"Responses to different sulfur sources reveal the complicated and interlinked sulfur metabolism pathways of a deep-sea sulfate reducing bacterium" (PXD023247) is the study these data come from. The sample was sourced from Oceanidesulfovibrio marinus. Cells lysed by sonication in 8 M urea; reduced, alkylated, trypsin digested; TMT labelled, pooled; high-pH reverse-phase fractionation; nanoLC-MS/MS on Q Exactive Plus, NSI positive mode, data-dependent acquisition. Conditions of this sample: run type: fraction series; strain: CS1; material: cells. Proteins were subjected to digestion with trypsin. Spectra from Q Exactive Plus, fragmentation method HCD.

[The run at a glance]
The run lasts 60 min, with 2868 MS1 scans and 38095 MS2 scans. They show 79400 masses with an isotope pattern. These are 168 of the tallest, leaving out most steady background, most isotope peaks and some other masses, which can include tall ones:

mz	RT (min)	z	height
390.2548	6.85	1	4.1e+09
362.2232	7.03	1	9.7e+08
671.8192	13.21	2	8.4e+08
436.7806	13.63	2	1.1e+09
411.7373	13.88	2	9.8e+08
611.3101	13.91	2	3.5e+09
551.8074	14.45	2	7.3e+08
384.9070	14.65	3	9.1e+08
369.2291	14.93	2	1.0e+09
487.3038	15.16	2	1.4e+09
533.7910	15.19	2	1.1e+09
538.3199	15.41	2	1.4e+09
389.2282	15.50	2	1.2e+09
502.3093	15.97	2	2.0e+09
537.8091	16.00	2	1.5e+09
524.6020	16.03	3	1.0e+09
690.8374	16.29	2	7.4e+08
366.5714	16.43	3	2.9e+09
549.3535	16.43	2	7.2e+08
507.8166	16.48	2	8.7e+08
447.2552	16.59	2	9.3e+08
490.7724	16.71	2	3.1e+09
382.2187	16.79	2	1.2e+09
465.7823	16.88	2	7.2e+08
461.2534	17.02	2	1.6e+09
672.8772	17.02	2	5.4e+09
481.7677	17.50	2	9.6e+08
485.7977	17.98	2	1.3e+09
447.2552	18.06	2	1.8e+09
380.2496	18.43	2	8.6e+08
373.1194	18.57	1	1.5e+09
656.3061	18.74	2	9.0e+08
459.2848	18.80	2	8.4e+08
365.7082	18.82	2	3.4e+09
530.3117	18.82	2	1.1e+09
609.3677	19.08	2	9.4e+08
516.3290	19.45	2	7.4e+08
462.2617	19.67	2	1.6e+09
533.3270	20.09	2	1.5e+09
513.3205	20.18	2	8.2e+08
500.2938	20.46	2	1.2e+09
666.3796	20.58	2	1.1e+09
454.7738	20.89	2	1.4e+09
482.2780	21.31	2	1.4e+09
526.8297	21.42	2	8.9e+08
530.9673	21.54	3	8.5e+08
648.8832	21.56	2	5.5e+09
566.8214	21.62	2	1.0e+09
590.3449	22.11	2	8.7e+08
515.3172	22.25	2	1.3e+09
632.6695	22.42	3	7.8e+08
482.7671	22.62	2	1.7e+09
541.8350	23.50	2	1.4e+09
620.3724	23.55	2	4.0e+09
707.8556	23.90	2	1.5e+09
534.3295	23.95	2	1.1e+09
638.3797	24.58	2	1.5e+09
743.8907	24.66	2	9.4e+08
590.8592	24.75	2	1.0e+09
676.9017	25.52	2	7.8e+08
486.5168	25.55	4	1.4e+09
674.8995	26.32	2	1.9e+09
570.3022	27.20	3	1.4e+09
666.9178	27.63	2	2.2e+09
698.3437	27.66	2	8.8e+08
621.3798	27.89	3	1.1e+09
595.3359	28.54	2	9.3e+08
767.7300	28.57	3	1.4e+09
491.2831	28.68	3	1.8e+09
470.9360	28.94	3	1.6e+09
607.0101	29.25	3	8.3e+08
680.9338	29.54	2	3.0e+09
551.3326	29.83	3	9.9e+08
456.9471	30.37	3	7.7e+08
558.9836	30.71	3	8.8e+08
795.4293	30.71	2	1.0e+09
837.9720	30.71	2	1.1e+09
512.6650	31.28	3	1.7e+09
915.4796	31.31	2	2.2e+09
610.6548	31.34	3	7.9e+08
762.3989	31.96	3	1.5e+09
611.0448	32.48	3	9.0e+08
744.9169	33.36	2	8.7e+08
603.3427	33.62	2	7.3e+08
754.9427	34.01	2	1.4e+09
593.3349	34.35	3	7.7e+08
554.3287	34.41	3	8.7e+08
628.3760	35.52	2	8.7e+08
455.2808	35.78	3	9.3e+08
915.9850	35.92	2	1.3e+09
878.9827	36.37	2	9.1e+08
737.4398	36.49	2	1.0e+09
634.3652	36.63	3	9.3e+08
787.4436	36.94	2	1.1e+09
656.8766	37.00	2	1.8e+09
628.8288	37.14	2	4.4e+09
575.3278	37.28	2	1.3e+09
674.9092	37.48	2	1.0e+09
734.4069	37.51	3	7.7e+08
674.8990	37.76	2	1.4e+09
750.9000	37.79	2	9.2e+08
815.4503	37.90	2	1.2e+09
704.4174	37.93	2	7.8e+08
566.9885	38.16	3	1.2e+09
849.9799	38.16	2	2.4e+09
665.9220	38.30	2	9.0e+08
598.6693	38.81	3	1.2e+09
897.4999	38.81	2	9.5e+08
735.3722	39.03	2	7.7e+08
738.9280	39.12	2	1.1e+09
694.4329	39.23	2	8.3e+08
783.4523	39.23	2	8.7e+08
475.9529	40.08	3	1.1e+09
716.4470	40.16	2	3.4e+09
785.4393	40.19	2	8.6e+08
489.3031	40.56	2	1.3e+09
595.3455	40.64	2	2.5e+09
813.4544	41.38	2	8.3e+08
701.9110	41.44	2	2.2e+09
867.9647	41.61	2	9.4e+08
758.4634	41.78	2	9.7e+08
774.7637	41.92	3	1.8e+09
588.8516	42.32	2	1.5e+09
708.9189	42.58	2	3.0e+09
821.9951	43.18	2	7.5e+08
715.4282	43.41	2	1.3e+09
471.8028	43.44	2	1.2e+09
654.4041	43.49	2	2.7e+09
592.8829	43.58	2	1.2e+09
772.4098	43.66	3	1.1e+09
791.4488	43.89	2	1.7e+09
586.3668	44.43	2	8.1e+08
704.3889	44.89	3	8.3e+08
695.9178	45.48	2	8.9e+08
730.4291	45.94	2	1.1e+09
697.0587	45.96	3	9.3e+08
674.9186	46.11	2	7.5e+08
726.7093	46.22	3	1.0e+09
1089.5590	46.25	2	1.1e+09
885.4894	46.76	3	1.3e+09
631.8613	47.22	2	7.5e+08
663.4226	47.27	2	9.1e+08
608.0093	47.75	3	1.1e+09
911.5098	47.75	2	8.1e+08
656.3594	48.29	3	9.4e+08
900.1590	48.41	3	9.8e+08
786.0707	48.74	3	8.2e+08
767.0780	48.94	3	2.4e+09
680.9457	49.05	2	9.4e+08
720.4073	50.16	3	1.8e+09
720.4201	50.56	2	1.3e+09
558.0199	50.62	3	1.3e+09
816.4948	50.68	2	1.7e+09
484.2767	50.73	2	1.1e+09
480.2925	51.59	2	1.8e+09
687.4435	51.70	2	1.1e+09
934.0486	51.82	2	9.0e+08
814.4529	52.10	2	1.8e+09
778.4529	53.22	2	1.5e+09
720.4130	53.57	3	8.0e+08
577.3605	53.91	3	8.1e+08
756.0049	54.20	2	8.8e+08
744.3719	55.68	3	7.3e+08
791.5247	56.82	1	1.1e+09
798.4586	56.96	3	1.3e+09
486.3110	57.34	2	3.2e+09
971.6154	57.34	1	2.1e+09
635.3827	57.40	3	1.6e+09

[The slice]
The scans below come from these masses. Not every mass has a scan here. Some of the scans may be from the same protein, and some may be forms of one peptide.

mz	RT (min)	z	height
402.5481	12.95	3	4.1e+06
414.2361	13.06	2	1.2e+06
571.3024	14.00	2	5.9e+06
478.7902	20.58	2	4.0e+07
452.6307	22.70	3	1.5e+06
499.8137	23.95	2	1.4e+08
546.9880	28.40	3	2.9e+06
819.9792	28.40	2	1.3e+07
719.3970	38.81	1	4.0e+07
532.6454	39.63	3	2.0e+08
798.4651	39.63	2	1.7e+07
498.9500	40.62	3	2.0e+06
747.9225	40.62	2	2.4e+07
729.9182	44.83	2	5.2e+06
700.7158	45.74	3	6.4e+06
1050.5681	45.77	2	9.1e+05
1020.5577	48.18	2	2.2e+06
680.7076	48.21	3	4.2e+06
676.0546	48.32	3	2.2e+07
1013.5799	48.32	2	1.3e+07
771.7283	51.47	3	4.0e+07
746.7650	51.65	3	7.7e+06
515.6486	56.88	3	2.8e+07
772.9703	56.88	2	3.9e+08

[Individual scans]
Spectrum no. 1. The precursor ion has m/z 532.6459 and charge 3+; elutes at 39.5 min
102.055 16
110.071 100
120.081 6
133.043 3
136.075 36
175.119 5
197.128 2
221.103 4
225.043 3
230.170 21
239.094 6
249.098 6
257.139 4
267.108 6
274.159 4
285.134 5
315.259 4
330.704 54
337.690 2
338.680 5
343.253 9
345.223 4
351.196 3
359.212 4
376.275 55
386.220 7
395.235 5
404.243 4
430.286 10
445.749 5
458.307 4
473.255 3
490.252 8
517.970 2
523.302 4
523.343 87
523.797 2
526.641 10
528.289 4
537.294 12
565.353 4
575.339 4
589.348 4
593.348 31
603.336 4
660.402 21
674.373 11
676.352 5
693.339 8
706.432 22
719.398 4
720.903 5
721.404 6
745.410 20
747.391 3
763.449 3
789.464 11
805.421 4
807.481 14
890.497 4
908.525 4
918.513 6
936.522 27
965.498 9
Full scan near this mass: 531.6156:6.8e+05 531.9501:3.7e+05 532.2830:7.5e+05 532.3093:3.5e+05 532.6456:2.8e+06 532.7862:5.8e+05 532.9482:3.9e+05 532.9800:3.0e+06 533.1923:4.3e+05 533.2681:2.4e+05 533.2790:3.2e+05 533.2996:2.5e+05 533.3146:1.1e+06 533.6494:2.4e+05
Best hit: [TMT6plex]-ISYLTEHFK[TMT6plex]
Match confidence: 99%
Other candidates: n/a
Peak annotations:
102.055,imm. E
110.071,imm. H
120.081,imm. F
136.075,imm. Y
230.170,tag ion
249.098,EH-H2O internal
257.139,HF-CO internal
267.108,EH internal
285.134,HF internal
315.259,a1
330.704,y3++
343.253,b1
376.275,y1
386.220,y4-H2O++
430.286,b2
445.749,y5++
523.343,y2
526.641,parent-H2O+++
528.289,b7-H2O++
537.294,b7++
565.353,a3
575.339,b3-H2O
593.348,b3
660.402,y3
706.432,b4
789.464,b5-H2O
807.481,b5
890.497,y5
908.525,a6
918.513,b6-H2O
936.522,b6

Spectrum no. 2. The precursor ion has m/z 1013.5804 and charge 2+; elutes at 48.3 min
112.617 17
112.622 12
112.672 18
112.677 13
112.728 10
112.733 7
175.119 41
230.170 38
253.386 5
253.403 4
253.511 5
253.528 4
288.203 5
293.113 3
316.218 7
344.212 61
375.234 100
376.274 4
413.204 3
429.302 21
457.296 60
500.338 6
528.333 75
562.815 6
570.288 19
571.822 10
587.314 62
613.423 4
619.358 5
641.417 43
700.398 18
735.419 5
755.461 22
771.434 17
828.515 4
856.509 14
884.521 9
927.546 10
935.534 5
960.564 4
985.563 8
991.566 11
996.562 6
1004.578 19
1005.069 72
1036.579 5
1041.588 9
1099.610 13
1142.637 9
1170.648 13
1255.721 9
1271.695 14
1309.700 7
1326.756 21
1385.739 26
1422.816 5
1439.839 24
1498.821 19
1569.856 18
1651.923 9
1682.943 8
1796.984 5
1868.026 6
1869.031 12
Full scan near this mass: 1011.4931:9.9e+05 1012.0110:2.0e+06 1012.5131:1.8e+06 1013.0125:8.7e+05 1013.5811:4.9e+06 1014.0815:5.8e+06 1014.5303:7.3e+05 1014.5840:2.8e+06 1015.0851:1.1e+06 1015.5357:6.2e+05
Best hit: [TMT6plex]-NLALNTANTLALPDSLR
Match confidence: 99%
Other candidates: n/a
Peak annotations:
175.119,y1
230.170,tag ion
288.203,y2
316.218,a1
344.212,b1
375.234,y3
413.204,LPDS internal
429.302,a2
457.296,b2
500.338,a3
528.333,b3
570.288,y5-NH3
587.314,y5
613.423,a4
641.417,b4
700.398,y6
755.461,b5
771.434,y7
828.515,a6
856.509,b6
884.521,y8
927.546,b7
985.563,y9
1004.578,parent-H2O++
1005.069,parent-NH3++
1041.588,b8
1099.610,y10
1142.637,b9
1170.648,y11
1255.721,b10
1271.695,y12
1326.756,b11
1385.739,y13
1422.816,b12-NH3
1439.839,b12
1498.821,y14
1569.856,y15
1651.923,b14
1682.943,y16

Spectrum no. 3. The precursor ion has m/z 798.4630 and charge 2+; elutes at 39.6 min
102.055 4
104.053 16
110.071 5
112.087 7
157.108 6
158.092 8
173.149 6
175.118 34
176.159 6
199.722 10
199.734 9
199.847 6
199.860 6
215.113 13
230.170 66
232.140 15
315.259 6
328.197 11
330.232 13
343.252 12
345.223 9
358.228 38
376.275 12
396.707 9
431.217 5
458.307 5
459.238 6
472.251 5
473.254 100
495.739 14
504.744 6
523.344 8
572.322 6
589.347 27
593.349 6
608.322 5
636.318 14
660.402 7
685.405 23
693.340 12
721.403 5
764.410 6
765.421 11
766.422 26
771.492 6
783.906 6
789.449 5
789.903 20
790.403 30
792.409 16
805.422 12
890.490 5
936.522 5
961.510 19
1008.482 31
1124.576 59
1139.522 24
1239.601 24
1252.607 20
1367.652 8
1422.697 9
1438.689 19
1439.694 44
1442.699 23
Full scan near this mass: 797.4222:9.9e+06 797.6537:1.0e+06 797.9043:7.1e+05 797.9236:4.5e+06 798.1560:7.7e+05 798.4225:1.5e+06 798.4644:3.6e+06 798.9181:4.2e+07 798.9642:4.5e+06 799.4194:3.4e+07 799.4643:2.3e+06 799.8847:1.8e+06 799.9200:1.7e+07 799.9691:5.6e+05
The same neutral mass as scan 1, in a different charge state and at about the same time. Recurring here: that scan's b1, b3, b6, y1, y2, y3 and y5.
Best hit: [TMT6plex]-ISYLTEHFK[TMT6plex]
Match confidence: 90%
Other candidates: n/a
Peak annotations:
102.055,imm. E
110.071,imm. H
230.170,tag ion
315.259,a1
343.252,b1
376.275,y1
523.344,y2
593.349,b3
660.402,y3
789.449,y4
890.490,y5
936.522,b6

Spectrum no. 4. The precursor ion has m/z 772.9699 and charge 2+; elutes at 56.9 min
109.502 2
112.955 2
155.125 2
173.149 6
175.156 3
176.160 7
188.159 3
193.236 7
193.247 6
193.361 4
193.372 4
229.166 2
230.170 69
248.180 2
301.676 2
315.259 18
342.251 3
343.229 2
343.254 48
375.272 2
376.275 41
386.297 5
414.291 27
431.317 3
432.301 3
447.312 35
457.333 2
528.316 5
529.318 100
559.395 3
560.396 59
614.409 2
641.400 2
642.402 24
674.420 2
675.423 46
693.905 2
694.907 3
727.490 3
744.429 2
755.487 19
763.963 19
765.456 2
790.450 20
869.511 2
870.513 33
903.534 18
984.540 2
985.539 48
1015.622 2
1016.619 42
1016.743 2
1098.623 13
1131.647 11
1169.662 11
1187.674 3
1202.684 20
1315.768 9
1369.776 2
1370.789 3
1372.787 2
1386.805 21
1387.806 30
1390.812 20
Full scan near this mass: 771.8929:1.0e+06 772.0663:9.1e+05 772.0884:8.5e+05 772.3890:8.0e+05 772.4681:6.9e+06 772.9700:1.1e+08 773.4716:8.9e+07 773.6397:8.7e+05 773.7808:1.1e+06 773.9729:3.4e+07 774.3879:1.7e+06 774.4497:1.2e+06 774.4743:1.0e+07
Best hit: [TMT6plex]-LADLLDDIAK[TMT6plex]
Match confidence: 99%
Other candidates: n/a
Peak annotations:
230.170,tag ion
315.259,a1
343.254,b1
376.275,y1
386.297,a2
414.291,b2
447.312,y2
529.318,b3
560.396,y3
614.409,a4
642.402,b4
675.423,y4
727.490,a5
755.487,b5
763.963,parent-H2O++
790.450,y5
870.513,b6
903.534,y6
985.539,b7
1016.619,y7
1098.623,b8
1131.647,y8
1169.662,b9
1202.684,y9

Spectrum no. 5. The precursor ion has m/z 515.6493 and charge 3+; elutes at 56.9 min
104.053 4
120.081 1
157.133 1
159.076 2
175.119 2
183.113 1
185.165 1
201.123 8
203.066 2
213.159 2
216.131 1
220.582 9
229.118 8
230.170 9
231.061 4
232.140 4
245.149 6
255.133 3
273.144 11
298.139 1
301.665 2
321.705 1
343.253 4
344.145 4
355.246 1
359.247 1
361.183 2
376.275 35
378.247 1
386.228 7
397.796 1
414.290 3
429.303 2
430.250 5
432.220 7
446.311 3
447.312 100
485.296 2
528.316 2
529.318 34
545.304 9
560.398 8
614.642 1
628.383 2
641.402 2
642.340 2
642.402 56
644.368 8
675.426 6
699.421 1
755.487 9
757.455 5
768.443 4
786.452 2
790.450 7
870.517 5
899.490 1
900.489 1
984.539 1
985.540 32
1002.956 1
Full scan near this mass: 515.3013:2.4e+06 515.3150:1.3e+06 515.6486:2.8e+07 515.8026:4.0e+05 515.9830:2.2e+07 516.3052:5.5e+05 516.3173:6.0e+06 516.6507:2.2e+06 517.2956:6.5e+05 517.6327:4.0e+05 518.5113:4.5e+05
Same neutral mass as scan 4, in a different charge state and at about the same time. Recurring here: that scan's b5, b6, b7, y1, y2, y3, y4 and y5.
Best hit: [TMT6plex]-LADLLDDIAK[TMT6plex]
Match confidence: 99%
Other candidates: n/a
Peak annotations:
201.123,DL-CO internal
203.066,DD-CO internal
229.118,DL internal
230.170,tag ion
231.061,DD internal
343.253,b1
344.145,LDD internal
359.247,y1-NH3
376.275,y1
414.290,b2
429.303,y2-H2O
447.312,y2
529.318,b3
560.398,y3
642.402,b4
675.426,y4
755.487,b5
790.450,y5
870.517,b6
985.540,b7

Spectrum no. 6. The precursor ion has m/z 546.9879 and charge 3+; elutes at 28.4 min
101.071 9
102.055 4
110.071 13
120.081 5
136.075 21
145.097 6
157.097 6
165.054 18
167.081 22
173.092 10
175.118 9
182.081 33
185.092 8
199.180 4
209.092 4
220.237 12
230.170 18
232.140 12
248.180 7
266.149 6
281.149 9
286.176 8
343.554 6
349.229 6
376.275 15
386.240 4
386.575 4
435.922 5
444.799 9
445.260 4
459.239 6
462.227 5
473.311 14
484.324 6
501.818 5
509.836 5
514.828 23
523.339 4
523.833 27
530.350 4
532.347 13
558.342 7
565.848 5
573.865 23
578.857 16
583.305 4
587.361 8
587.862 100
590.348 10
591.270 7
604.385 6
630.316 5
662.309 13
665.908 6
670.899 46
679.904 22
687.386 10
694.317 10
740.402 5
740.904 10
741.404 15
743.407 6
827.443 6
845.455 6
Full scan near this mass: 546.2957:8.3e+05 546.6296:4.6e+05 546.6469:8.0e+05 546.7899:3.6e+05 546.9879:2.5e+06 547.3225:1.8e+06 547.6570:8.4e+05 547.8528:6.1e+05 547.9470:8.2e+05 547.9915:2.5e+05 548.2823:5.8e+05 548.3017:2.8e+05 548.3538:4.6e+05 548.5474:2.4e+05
Best hit: [TMT6plex]-K[TMT6plex]TSLGTQPSVY
Match confidence: 99%
Other candidates: n/a
Peak annotations:
101.071,imm. Q
136.075,imm. Y
157.097,PS-CO internal
167.081,PS-H2O internal
182.081,y1
185.092,PS internal
230.170,tag ion
281.149,y2
444.799,b4++
473.311,b5++
514.828,b6-H2O++
523.833,b6++
578.857,b7-H2O++
587.862,b7++
670.899,b9-H2O++
679.904,b9++

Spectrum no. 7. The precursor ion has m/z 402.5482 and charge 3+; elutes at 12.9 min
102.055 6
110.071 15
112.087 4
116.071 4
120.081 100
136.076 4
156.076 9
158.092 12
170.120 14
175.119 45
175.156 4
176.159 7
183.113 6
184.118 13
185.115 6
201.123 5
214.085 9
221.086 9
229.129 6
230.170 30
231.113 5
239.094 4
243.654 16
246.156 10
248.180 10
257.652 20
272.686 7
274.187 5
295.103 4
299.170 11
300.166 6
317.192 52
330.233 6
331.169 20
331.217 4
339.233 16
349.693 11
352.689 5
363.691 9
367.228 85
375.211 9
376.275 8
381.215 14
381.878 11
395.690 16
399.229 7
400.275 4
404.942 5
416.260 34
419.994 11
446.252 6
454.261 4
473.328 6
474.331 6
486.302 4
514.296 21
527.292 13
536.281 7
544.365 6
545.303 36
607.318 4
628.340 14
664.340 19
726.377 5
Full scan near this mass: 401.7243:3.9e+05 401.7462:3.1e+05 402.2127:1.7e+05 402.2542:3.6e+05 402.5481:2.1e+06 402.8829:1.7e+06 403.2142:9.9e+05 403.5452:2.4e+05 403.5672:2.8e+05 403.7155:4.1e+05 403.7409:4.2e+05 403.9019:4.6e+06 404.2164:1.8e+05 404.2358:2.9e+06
Best hit: [TMT6plex]-HFM[Oxidation]EVAAR
Match confidence: 99%
Other candidates: n/a
Peak annotations:
102.055,imm. E
110.071,imm. H
112.087,imm. R-NH3
120.081,imm. F
158.092,y1-NH3
175.119,y1
184.118,b1++
229.129,y2-NH3
230.170,tag ion
246.156,y2
257.652,b2++
300.166,y3-NH3
317.192,y3
331.169,b3++
339.233,a1
367.228,b1
381.215,parent-CH4SO+++
395.690,b4++
416.260,y4
486.302,a2
514.296,b2
527.292,y5-H2O
545.303,y5
628.340,y6-CH4SO
726.377,b4-CH4SO

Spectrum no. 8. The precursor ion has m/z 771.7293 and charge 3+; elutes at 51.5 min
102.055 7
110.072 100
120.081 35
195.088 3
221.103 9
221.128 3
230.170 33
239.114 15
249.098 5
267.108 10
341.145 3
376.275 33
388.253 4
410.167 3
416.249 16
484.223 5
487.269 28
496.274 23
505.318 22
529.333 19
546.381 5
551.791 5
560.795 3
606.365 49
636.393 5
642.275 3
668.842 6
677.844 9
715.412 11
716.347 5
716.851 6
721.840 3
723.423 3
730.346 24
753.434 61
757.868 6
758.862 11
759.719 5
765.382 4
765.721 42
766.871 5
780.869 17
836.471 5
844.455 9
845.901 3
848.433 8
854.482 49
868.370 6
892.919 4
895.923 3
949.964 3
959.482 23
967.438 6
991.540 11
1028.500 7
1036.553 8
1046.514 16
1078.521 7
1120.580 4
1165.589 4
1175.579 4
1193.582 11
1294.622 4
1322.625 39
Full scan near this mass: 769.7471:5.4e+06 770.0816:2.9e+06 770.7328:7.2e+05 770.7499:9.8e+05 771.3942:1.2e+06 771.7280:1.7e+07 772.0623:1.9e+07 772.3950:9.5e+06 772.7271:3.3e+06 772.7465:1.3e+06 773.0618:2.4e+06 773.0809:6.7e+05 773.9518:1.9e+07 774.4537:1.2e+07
Best hit: [TMT6plex]-WIWEDSFEHTFTEK[TMT6plex]
Match confidence: 99%
Other candidates: n/a
Peak annotations:
102.055,imm. E
110.072,imm. H
120.081,imm. F
221.103,HT-H2O internal
230.170,tag ion
239.114,HT internal
249.098,EH-H2O internal
267.108,EH internal
376.275,y1
388.253,a1
416.249,b1
487.269,y6-H2O++
496.274,y6++
505.318,y2
529.333,b2
551.791,y7-H2O++
560.795,y7++
606.365,y3
668.842,y9-H2O++
677.844,y9++
715.412,b3
730.346,b9++
753.434,y4
765.721,parent-H2O+++
780.869,b10++
836.471,y5-H2O
844.455,b4
854.482,y5
892.919,y12++
895.923,b12-H2O++
959.482,b5
991.540,y6
1028.500,b6-H2O
1046.514,b6
1120.580,y7
1165.589,a7
1175.579,b7-H2O
1193.582,b7
1294.622,a8
1322.625,b8

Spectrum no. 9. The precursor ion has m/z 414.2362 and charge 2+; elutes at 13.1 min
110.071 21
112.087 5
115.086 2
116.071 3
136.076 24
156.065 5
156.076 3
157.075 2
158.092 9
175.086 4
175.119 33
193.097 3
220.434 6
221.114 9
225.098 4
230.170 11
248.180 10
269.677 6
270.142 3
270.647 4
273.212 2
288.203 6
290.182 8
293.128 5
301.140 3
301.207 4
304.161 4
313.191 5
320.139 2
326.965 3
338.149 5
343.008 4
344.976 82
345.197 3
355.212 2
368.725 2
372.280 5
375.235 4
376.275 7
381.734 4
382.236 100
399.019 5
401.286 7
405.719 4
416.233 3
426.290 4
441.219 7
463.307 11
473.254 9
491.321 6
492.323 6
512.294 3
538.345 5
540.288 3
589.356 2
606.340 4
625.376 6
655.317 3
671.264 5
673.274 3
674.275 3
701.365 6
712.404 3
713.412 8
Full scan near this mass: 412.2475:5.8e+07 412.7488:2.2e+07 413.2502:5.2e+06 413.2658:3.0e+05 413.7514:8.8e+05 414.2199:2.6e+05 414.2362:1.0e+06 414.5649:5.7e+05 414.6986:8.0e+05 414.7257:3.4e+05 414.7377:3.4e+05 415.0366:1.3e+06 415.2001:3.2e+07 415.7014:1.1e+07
Best hit: no peptide assigned

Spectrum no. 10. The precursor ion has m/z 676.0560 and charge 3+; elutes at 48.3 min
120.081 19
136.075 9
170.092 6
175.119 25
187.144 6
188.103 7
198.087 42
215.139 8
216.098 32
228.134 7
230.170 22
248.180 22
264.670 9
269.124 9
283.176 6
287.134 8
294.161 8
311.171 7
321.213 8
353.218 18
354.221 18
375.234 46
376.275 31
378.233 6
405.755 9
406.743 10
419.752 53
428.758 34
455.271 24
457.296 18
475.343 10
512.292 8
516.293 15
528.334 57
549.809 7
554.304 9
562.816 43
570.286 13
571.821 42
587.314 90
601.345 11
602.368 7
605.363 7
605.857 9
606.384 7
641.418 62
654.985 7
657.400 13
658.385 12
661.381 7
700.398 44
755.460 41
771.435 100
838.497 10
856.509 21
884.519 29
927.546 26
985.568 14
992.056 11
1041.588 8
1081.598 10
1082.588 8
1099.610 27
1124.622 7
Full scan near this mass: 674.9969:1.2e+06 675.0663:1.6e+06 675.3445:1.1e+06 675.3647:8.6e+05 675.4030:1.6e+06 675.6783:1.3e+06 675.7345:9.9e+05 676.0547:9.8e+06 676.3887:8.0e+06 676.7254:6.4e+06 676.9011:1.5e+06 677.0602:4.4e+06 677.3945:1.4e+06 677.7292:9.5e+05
The same neutral mass as scan 2, at another charge and at about the same time. Shared peaks include that scan's y1, y3, y5, y6, y7, y8, y9 and y10.
Best hit: [TMT6plex]-NLALNTANTLALPDSLR
Match confidence: 99%
Other candidates: n/a
Peak annotations:
175.119,y1
187.144,TL-CO internal
188.103,NT-CO internal
198.087,NT-H2O internal
215.139,TL internal
216.098,NT internal
228.134,LN internal
230.170,tag ion
269.124,NTA-H2O internal
287.134,NTA internal
294.161,y5++
375.234,y3
457.296,b2
528.334,b3
570.286,y5-NH3
587.314,y5
641.418,b4
700.398,y6
755.460,b5
771.435,y7
838.497,b6-H2O
856.509,b6
884.519,y8
927.546,b7
985.568,y9
1041.588,b8
1081.598,y10-H2O
1082.588,y10-NH3
1099.610,y10
1124.622,b9-H2O

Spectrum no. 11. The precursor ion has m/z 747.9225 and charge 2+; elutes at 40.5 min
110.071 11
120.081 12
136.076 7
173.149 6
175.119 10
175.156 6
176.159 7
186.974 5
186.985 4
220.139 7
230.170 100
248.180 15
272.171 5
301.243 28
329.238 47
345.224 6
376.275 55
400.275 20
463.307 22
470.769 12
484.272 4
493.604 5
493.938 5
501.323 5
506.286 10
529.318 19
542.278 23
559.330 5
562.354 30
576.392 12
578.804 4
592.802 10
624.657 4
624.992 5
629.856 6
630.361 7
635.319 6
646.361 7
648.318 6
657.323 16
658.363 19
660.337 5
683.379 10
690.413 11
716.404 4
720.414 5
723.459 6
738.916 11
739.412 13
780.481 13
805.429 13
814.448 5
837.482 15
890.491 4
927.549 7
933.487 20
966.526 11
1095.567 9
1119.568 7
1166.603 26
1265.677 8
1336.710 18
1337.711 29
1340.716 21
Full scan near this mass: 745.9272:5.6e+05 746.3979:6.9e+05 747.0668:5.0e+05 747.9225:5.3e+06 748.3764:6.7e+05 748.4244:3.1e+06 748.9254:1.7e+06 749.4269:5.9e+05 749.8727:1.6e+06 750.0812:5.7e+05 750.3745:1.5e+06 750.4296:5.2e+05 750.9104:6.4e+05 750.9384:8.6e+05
Best hit: [TMT6plex]-VAEEFQWK[TMT6plex]
Match confidence: 99%
Other candidates: n/a
Peak annotations:
120.081,imm. F
230.170,tag ion
301.243,a1
329.238,b1
376.275,y1
400.275,b2
501.323,a3
529.318,b3
562.354,y2
630.361,a4
658.363,b4
690.413,y3
738.916,parent-H2O++
739.412,parent-NH3++
805.429,b5
837.482,y4
933.487,b6
966.526,y5
1095.567,y6
1119.568,b7
1166.603,y7

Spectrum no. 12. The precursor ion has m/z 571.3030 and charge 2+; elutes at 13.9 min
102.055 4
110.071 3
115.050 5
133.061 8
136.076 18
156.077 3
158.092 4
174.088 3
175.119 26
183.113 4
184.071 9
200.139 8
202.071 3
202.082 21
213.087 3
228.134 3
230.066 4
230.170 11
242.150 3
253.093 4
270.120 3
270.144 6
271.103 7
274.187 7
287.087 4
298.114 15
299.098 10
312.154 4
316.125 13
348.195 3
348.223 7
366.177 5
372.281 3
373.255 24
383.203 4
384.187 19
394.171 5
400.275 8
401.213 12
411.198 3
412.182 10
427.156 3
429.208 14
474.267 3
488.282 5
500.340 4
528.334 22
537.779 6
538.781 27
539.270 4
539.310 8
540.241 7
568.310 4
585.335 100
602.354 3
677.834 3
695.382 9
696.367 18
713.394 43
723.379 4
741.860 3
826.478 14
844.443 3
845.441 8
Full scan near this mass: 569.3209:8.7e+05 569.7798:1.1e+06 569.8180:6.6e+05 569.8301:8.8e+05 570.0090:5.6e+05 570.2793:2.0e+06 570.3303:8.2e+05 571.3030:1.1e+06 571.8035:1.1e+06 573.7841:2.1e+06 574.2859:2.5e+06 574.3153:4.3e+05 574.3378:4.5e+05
Best hit: GGSNIQPDVVR
Match confidence: 99%
Other candidates: n/a
Peak annotations:
115.050,b2
158.092,y1-NH3
174.088,a3
175.119,y1
184.071,b3-H2O
200.139,NI-CO internal
202.082,b3
213.087,PD internal
228.134,NI internal
242.150,IQ internal
274.187,y2
298.114,b4-H2O
299.098,b4-NH3
312.154,PDV internal
316.125,b4
348.195,y6-H2O++
373.255,y3
401.213,a5
411.198,b5-H2O
412.182,b5-NH3
429.208,b5
488.282,y4
540.241,b6-NH3
568.310,y5-NH3
585.335,y5
695.382,y6-H2O
696.367,y6-NH3
713.394,y6
826.478,y7

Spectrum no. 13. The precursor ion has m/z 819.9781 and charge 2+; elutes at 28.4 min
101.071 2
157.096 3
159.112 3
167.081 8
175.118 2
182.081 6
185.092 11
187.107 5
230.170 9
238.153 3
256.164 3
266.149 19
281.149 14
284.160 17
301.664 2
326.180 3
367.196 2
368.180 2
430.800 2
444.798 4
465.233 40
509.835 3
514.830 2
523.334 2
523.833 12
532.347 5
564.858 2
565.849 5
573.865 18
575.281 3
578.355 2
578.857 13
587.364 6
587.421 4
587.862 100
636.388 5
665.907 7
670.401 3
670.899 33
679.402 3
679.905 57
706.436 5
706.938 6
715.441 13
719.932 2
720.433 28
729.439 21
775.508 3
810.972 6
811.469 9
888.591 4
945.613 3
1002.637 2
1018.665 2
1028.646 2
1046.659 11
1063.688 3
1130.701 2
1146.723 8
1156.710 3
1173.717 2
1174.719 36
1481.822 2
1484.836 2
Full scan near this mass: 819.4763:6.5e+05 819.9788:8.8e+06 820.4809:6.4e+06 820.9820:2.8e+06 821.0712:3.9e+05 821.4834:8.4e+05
Same neutral mass as scan 6, in a different charge state and at about the same time. Recurring here: that scan's b6++, b7++, b9++, y1 and y2.
Best hit: [TMT6plex]-K[TMT6plex]TSLGTQPSVY
Match confidence: 99%
Other candidates: n/a
Peak annotations:
101.071,imm. Q
157.096,PS-CO internal
159.112,SV-CO internal
167.081,PS-H2O internal
182.081,y1
185.092,PS internal
187.107,SV internal
230.170,tag ion
266.149,PSV-H2O internal
281.149,y2
284.160,PSV internal
368.180,y3
465.233,y4
514.830,b6-H2O++
523.833,b6++
575.281,y5-H2O
578.857,b7-H2O++
587.862,b7++
636.388,b8++
670.899,b9-H2O++
679.905,b9++
720.433,b10-H2O++
729.439,b10++
775.508,b3
810.972,parent-H2O++
811.469,parent-NH3++
888.591,b4
945.613,b5
1018.665,a6
1028.646,b6-H2O
1046.659,b6
1146.723,a7
1156.710,b7-H2O
1174.719,b7

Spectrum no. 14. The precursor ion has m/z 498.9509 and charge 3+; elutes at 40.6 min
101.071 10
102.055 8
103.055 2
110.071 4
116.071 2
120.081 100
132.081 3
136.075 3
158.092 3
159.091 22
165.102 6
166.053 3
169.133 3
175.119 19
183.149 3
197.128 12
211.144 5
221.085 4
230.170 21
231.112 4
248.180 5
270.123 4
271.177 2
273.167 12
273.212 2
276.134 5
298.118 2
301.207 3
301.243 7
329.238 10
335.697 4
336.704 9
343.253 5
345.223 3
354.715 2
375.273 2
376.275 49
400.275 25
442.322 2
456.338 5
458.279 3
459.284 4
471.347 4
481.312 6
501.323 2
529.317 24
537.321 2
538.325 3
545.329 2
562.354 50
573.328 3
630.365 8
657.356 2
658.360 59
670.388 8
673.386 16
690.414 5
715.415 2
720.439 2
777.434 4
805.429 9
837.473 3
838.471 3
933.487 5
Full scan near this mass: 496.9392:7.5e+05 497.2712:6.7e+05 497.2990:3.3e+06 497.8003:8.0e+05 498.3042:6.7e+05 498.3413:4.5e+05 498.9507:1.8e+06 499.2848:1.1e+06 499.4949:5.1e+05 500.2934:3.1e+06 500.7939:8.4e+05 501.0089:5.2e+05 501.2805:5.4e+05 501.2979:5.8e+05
The same neutral mass as scan 11, in a different charge state and at about the same time. The peaks in common include scan 11's b3, b4, b5, b6, y1, y2, y3 and y4.
Best hit: [TMT6plex]-VAEEFQWK[TMT6plex]
Match confidence: 99%
Other candidates: n/a
Peak annotations:
101.071,imm. Q
102.055,imm. E
120.081,imm. F
159.091,imm. W
230.170,tag ion
273.167,y2-NH3++
276.134,FQ internal
301.243,a1
329.238,b1
376.275,y1
400.275,b2
501.323,a3
529.317,b3
545.329,y2-NH3
562.354,y2
630.365,a4
658.360,b4
673.386,y3-NH3
690.414,y3
777.434,a5
805.429,b5
837.473,y4
933.487,b6

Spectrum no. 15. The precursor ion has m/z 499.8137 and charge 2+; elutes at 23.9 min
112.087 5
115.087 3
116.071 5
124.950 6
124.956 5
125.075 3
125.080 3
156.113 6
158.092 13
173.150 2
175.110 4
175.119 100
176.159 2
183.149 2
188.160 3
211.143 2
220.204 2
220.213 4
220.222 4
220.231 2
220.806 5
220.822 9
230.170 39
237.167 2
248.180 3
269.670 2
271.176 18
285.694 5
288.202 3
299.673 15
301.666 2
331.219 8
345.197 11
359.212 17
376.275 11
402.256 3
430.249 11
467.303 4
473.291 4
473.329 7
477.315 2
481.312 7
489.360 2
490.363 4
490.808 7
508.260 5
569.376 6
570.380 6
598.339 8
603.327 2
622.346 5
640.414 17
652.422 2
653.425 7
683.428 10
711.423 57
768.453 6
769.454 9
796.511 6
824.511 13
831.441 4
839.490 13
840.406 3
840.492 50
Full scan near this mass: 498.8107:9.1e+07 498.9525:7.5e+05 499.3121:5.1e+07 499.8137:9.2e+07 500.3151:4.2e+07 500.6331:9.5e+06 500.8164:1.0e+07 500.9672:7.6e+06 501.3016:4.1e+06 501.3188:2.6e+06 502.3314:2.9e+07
Best hit: [TMT6plex]-EAAPLIR
Match confidence: 95%
Other candidates: n/a
Peak annotations:
112.087,imm. R-NH3
158.092,y1-NH3
175.119,y1
183.149,PL-CO internal
211.143,PL internal
230.170,tag ion
271.176,y2-NH3
288.202,y2
331.219,a1
359.212,b1
402.256,a2
430.249,b2
473.291,a3
481.312,y4-NH3
490.808,parent-H2O++
569.376,y5
598.339,b4
640.414,y6
683.428,a5
711.423,b5
796.511,a6
824.511,b6

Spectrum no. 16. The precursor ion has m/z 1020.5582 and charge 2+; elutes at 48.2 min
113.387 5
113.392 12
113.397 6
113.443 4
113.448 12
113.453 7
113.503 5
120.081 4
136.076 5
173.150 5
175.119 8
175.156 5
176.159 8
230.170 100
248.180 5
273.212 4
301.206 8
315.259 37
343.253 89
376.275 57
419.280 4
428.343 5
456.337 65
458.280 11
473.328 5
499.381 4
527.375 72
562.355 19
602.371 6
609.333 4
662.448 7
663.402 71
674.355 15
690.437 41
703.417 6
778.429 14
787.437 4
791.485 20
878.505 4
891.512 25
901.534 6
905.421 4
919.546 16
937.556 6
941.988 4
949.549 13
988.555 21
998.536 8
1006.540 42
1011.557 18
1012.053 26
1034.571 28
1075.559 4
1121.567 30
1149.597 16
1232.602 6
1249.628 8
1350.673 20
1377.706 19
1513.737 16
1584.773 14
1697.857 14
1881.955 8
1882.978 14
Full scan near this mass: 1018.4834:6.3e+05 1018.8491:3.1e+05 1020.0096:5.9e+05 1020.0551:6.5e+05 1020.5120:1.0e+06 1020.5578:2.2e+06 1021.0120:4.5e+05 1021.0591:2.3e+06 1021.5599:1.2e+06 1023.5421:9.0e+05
Best hit: [TMT6plex]-ILAYTQN[Deamidated]DIDTWK[TMT6plex]
Match confidence: 99%
Other candidates: n/a
Peak annotations:
136.076,imm. Y
230.170,tag ion
315.259,a1
343.253,b1
376.275,y1
428.343,a2
456.337,b2
499.381,a3
527.375,b3
562.355,y2
662.448,a4
663.402,y3
690.437,b4
778.429,y4
791.485,b5
891.512,y5
901.534,b6-H2O
919.546,b6
1006.540,y6
1011.557,parent-H2O++
1012.053,parent-H2O++ 13C
1034.571,b7
1121.567,y7
1149.597,b8
1232.602,y8-NH3
1249.628,y8
1350.673,y9
1377.706,b10
1513.737,y10
1584.773,y11
1697.857,y12

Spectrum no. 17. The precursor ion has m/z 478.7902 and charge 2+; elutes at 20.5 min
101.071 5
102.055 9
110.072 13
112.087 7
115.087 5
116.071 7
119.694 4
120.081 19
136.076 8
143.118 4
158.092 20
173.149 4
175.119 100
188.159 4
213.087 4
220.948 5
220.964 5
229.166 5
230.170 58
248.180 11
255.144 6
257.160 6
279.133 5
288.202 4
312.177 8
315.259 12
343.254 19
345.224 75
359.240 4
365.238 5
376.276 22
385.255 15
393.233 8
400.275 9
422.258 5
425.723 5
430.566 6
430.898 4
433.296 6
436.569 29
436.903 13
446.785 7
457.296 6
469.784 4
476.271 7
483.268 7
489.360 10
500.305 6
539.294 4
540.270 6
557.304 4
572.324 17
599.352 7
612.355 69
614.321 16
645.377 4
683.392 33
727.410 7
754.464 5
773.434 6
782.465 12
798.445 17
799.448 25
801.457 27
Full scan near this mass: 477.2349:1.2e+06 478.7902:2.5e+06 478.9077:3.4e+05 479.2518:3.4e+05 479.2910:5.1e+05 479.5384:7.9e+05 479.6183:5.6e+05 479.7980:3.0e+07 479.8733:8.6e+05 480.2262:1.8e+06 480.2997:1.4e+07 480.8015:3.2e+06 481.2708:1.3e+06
Best hit: [TMT6plex]-LGPDAVR
Match confidence: 55%
Other candidates: something unlisted (45%)
Peak annotations:
112.087,imm. R-NH3
158.092,y1-NH3
175.119,y1
213.087,PD internal
230.170,tag ion
257.160,y2-NH3
315.259,a1
343.254,b1
345.224,y3
400.275,b2
469.784,parent-H2O++
539.294,y5-H2O
557.304,y5
612.355,b4
614.321,y6
683.392,b5
754.464,a6
782.465,b6

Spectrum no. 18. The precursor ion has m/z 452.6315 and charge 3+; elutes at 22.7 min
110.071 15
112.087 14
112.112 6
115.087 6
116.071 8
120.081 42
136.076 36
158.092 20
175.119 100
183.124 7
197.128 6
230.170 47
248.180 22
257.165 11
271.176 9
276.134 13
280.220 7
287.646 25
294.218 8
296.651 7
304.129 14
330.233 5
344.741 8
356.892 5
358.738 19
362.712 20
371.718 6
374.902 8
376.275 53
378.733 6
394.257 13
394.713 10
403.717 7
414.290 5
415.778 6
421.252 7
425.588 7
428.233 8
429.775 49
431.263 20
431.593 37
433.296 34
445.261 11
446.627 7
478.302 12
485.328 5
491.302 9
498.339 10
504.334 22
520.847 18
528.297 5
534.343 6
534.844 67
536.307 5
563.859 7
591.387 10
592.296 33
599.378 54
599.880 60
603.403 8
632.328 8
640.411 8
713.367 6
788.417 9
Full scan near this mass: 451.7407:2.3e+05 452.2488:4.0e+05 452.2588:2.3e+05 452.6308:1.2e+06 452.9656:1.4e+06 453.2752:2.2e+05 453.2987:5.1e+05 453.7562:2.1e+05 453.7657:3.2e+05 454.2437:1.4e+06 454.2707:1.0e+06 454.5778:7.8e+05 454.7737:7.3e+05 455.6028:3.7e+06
Best hit: [TMT6plex]-K[TMT6plex]EAAPLIR
Match confidence: 99%
Other candidates: n/a
Peak annotations:
112.087,imm. R-NH3
158.092,y1-NH3
175.119,y1
230.170,tag ion
271.176,y2-NH3
294.218,b1++
358.738,b2++
394.257,b3++
429.775,b4++
446.627,parent-H2O+++
478.302,b5++
498.339,y4
534.844,b6++
591.387,b7++
640.411,y6

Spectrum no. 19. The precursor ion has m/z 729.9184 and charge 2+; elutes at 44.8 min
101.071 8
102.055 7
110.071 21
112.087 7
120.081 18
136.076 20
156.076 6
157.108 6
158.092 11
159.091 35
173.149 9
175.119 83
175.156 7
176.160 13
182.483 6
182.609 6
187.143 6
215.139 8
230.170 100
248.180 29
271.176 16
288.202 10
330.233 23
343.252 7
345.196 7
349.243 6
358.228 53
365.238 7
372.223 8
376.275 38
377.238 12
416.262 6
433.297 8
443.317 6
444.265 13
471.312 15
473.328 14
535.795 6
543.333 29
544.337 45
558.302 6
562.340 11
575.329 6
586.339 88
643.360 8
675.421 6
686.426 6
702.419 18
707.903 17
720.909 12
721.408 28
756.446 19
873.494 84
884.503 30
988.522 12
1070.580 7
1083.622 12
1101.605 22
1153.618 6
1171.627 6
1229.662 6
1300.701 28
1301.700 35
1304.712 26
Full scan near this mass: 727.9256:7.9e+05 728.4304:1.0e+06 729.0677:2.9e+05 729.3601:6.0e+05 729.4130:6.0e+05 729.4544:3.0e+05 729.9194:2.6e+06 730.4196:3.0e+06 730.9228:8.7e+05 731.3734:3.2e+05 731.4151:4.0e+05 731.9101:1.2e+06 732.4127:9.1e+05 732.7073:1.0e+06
Best hit: [TMT6plex]-QLDGLQWTLR
Match confidence: 99%
Other candidates: n/a
Peak annotations:
101.071,imm. Q
112.087,imm. R-NH3
157.108,y1-H2O
158.092,y1-NH3
159.091,imm. W
175.119,y1
187.143,TL-CO internal
215.139,TL internal
230.170,tag ion
271.176,y2-NH3
288.202,y2
330.233,a1
358.228,b1
372.223,y3-NH3
443.317,a2
471.312,b2
558.302,y4-NH3
575.329,y4
586.339,b3
643.360,b4
720.909,parent-H2O++
721.408,parent-NH3++
756.446,b5
873.494,y7
884.503,b6
988.522,y8
1070.580,b7
1101.605,y9
1153.618,b8-H2O
1171.627,b8

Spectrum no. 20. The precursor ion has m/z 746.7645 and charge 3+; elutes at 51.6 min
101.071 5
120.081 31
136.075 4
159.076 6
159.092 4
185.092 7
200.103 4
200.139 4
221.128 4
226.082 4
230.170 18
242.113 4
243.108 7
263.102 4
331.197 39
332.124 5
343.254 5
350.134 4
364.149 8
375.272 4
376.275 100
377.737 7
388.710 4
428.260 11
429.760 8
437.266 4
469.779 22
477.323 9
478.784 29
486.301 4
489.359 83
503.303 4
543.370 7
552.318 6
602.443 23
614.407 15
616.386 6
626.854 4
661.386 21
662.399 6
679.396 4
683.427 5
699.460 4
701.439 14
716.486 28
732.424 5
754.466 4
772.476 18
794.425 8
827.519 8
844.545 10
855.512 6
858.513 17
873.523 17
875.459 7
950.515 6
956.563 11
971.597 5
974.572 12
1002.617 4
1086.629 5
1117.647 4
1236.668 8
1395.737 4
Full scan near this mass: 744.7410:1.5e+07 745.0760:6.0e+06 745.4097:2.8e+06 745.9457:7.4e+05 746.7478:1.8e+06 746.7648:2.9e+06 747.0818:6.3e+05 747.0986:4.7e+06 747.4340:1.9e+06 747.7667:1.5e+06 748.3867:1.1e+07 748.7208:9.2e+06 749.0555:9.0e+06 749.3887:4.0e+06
Best hit: [TMT6plex]-LSLASATTFDSAQNLIK[TMT6plex]
Match confidence: 99%
Other candidates: n/a
Peak annotations:
101.071,imm. Q
120.081,imm. F
159.076,AS internal
200.103,AQ internal
230.170,tag ion
243.108,QN internal
263.102,FD internal
332.124,FDS-H2O internal
343.254,b1
350.134,FDS internal
364.149,TFD internal
376.275,y1
489.359,y2
543.370,b3
602.443,y3
614.407,b4
683.427,b5-H2O
699.460,y4-NH3
701.439,b5
716.486,y4
754.466,b6-H2O
772.476,b6
827.519,y5-NH3
844.545,y5
855.512,b7-H2O
873.523,b7
956.563,b8-H2O
974.572,b8
1002.617,y7
1117.647,y8
1236.668,b10

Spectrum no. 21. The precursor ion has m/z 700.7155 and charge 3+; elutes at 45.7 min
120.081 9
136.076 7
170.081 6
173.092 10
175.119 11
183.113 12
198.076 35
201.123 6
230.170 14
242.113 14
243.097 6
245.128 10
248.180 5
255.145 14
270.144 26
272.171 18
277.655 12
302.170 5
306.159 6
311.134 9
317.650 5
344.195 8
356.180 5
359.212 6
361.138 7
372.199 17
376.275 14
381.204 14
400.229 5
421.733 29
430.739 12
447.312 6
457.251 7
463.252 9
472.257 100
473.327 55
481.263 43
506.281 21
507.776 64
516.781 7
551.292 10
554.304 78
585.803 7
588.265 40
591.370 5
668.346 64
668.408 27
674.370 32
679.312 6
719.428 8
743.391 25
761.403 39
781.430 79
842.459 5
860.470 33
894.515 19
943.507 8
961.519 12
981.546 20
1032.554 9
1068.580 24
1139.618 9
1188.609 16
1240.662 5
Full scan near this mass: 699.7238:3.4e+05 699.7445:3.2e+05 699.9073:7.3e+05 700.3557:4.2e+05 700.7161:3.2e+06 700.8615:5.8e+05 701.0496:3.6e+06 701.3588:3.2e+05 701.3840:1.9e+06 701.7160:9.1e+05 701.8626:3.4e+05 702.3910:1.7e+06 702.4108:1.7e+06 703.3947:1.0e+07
Best hit: [TMT6plex]-EFPASVTASSILNPGGAPR
Match confidence: 99%
Other candidates: n/a
Peak annotations:
120.081,imm. F
173.092,TA internal
175.119,y1
183.113,VT-H2O internal
201.123,VT internal
230.170,tag ion
245.128,FP internal
255.145,y2-NH3
272.171,y2
277.655,y6++
359.212,b1
400.229,y4
457.251,y5
506.281,b2
554.304,y6
668.346,y7
674.370,b4
743.391,b5-H2O
761.403,b5
781.430,y8
842.459,b6-H2O
860.470,b6
894.515,y9
943.507,b7-H2O
961.519,b7
981.546,y10
1032.554,b8
1068.580,y11
1139.618,y12
1188.609,b10-H2O
1240.662,y13

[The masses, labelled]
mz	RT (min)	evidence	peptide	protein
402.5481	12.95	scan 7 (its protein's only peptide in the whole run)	[TMT6plex]-HFM[Oxidation]EVAAR	diguanylate cyclase (A0A6P1ZJF7) (rests on one peptide)
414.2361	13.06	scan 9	unassigned	-
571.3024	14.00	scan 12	GGSNIQPDVVR	quinolinate synthase (A0A6P1ZJ89)
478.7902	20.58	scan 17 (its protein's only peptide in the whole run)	[TMT6plex]-LGPDAVR (uncertain)	Methyltransferase domain-containing protein (A0ABX6NL84), if the peptide is right (rests on one peptide)
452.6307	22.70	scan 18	[TMT6plex]-K[TMT6plex]EAAPLIR	Phenylacetate-coenzyme A ligase (A0A6P1ZJE3)
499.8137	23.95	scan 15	[TMT6plex]-EAAPLIR	Phenylacetate-coenzyme A ligase (A0A6P1ZJE3)
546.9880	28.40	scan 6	[TMT6plex]-K[TMT6plex]TSLGTQPSVY	4Fe-4S dicluster domain-containing protein (A0ABX6NLN1)
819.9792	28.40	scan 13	[TMT6plex]-K[TMT6plex]TSLGTQPSVY	4Fe-4S dicluster domain-containing protein (A0ABX6NLN1)
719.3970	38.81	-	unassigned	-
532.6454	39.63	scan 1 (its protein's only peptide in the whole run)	[TMT6plex]-ISYLTEHFK[TMT6plex]	rpsO (rests on one peptide)
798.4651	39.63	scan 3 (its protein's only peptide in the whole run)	[TMT6plex]-ISYLTEHFK[TMT6plex]	rpsO (rests on one peptide)
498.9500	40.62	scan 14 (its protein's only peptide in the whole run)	[TMT6plex]-VAEEFQWK[TMT6plex]	Glycosyltransferase family 2 protein (A0ABX6NGR7) (rests on one peptide)
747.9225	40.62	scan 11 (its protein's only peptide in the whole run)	[TMT6plex]-VAEEFQWK[TMT6plex]	Glycosyltransferase family 2 protein (A0ABX6NGR7) (rests on one peptide)
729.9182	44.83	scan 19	[TMT6plex]-QLDGLQWTLR	Phenylacetate-coenzyme A ligase (A0A6P1ZJE3)
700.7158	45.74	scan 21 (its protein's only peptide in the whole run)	[TMT6plex]-EFPASVTASSILNPGGAPR	histidine kinase (A0ABX6NB41) (rests on one peptide)
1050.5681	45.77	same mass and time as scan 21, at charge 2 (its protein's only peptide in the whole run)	[TMT6plex]-EFPASVTASSILNPGGAPR	histidine kinase (A0ABX6NB41) (rests on one peptide)
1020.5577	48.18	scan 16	[TMT6plex]-ILAYTQN[Deamidated]DIDTWK[TMT6plex]	Phenylacetate-coenzyme A ligase (A0A6P1ZJE3)
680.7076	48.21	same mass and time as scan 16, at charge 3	[TMT6plex]-ILAYTQN[Deamidated]DIDTWK[TMT6plex]	Phenylacetate-coenzyme A ligase (A0A6P1ZJE3)
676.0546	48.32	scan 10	[TMT6plex]-NLALNTANTLALPDSLR	quinolinate synthase (A0A6P1ZJ89)
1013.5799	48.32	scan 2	[TMT6plex]-NLALNTANTLALPDSLR	quinolinate synthase (A0A6P1ZJ89)
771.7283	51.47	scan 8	[TMT6plex]-WIWEDSFEHTFTEK[TMT6plex]	4Fe-4S dicluster domain-containing protein (A0ABX6NLN1)
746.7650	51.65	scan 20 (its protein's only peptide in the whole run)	[TMT6plex]-LSLASATTFDSAQNLIK[TMT6plex]	Uncharacterized protein (A0A6P1ZGA5) (rests on one peptide)
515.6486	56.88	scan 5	[TMT6plex]-LADLLDDIAK[TMT6plex]	quinolinate synthase (A0A6P1ZJ89)
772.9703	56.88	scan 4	[TMT6plex]-LADLLDDIAK[TMT6plex]	quinolinate synthase (A0A6P1ZJ89)

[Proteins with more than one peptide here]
- Scans 2, 4, 5, 10 and 12: 3 peptides of quinolinate synthase (DQK91_05575, A0A6P1ZJ89). These scans cover residues 162-178, 186-196 and 308-317 of its 352 residues.
- Scans 6, 8 and 13: 2 peptides of 4Fe-4S dicluster domain-containing protein (E8L03_20395, A0ABX6NLN1). These scans cover residues 97-110 and 253-263 of its 266 residues.
- Scans 15, 16, 18 and 19: 4 peptides of Phenylacetate-coenzyme A ligase (DQK91_03350, A0A6P1ZJE3). These scans cover residues 20-29, 100-112 and 290-297 of its 429 residues.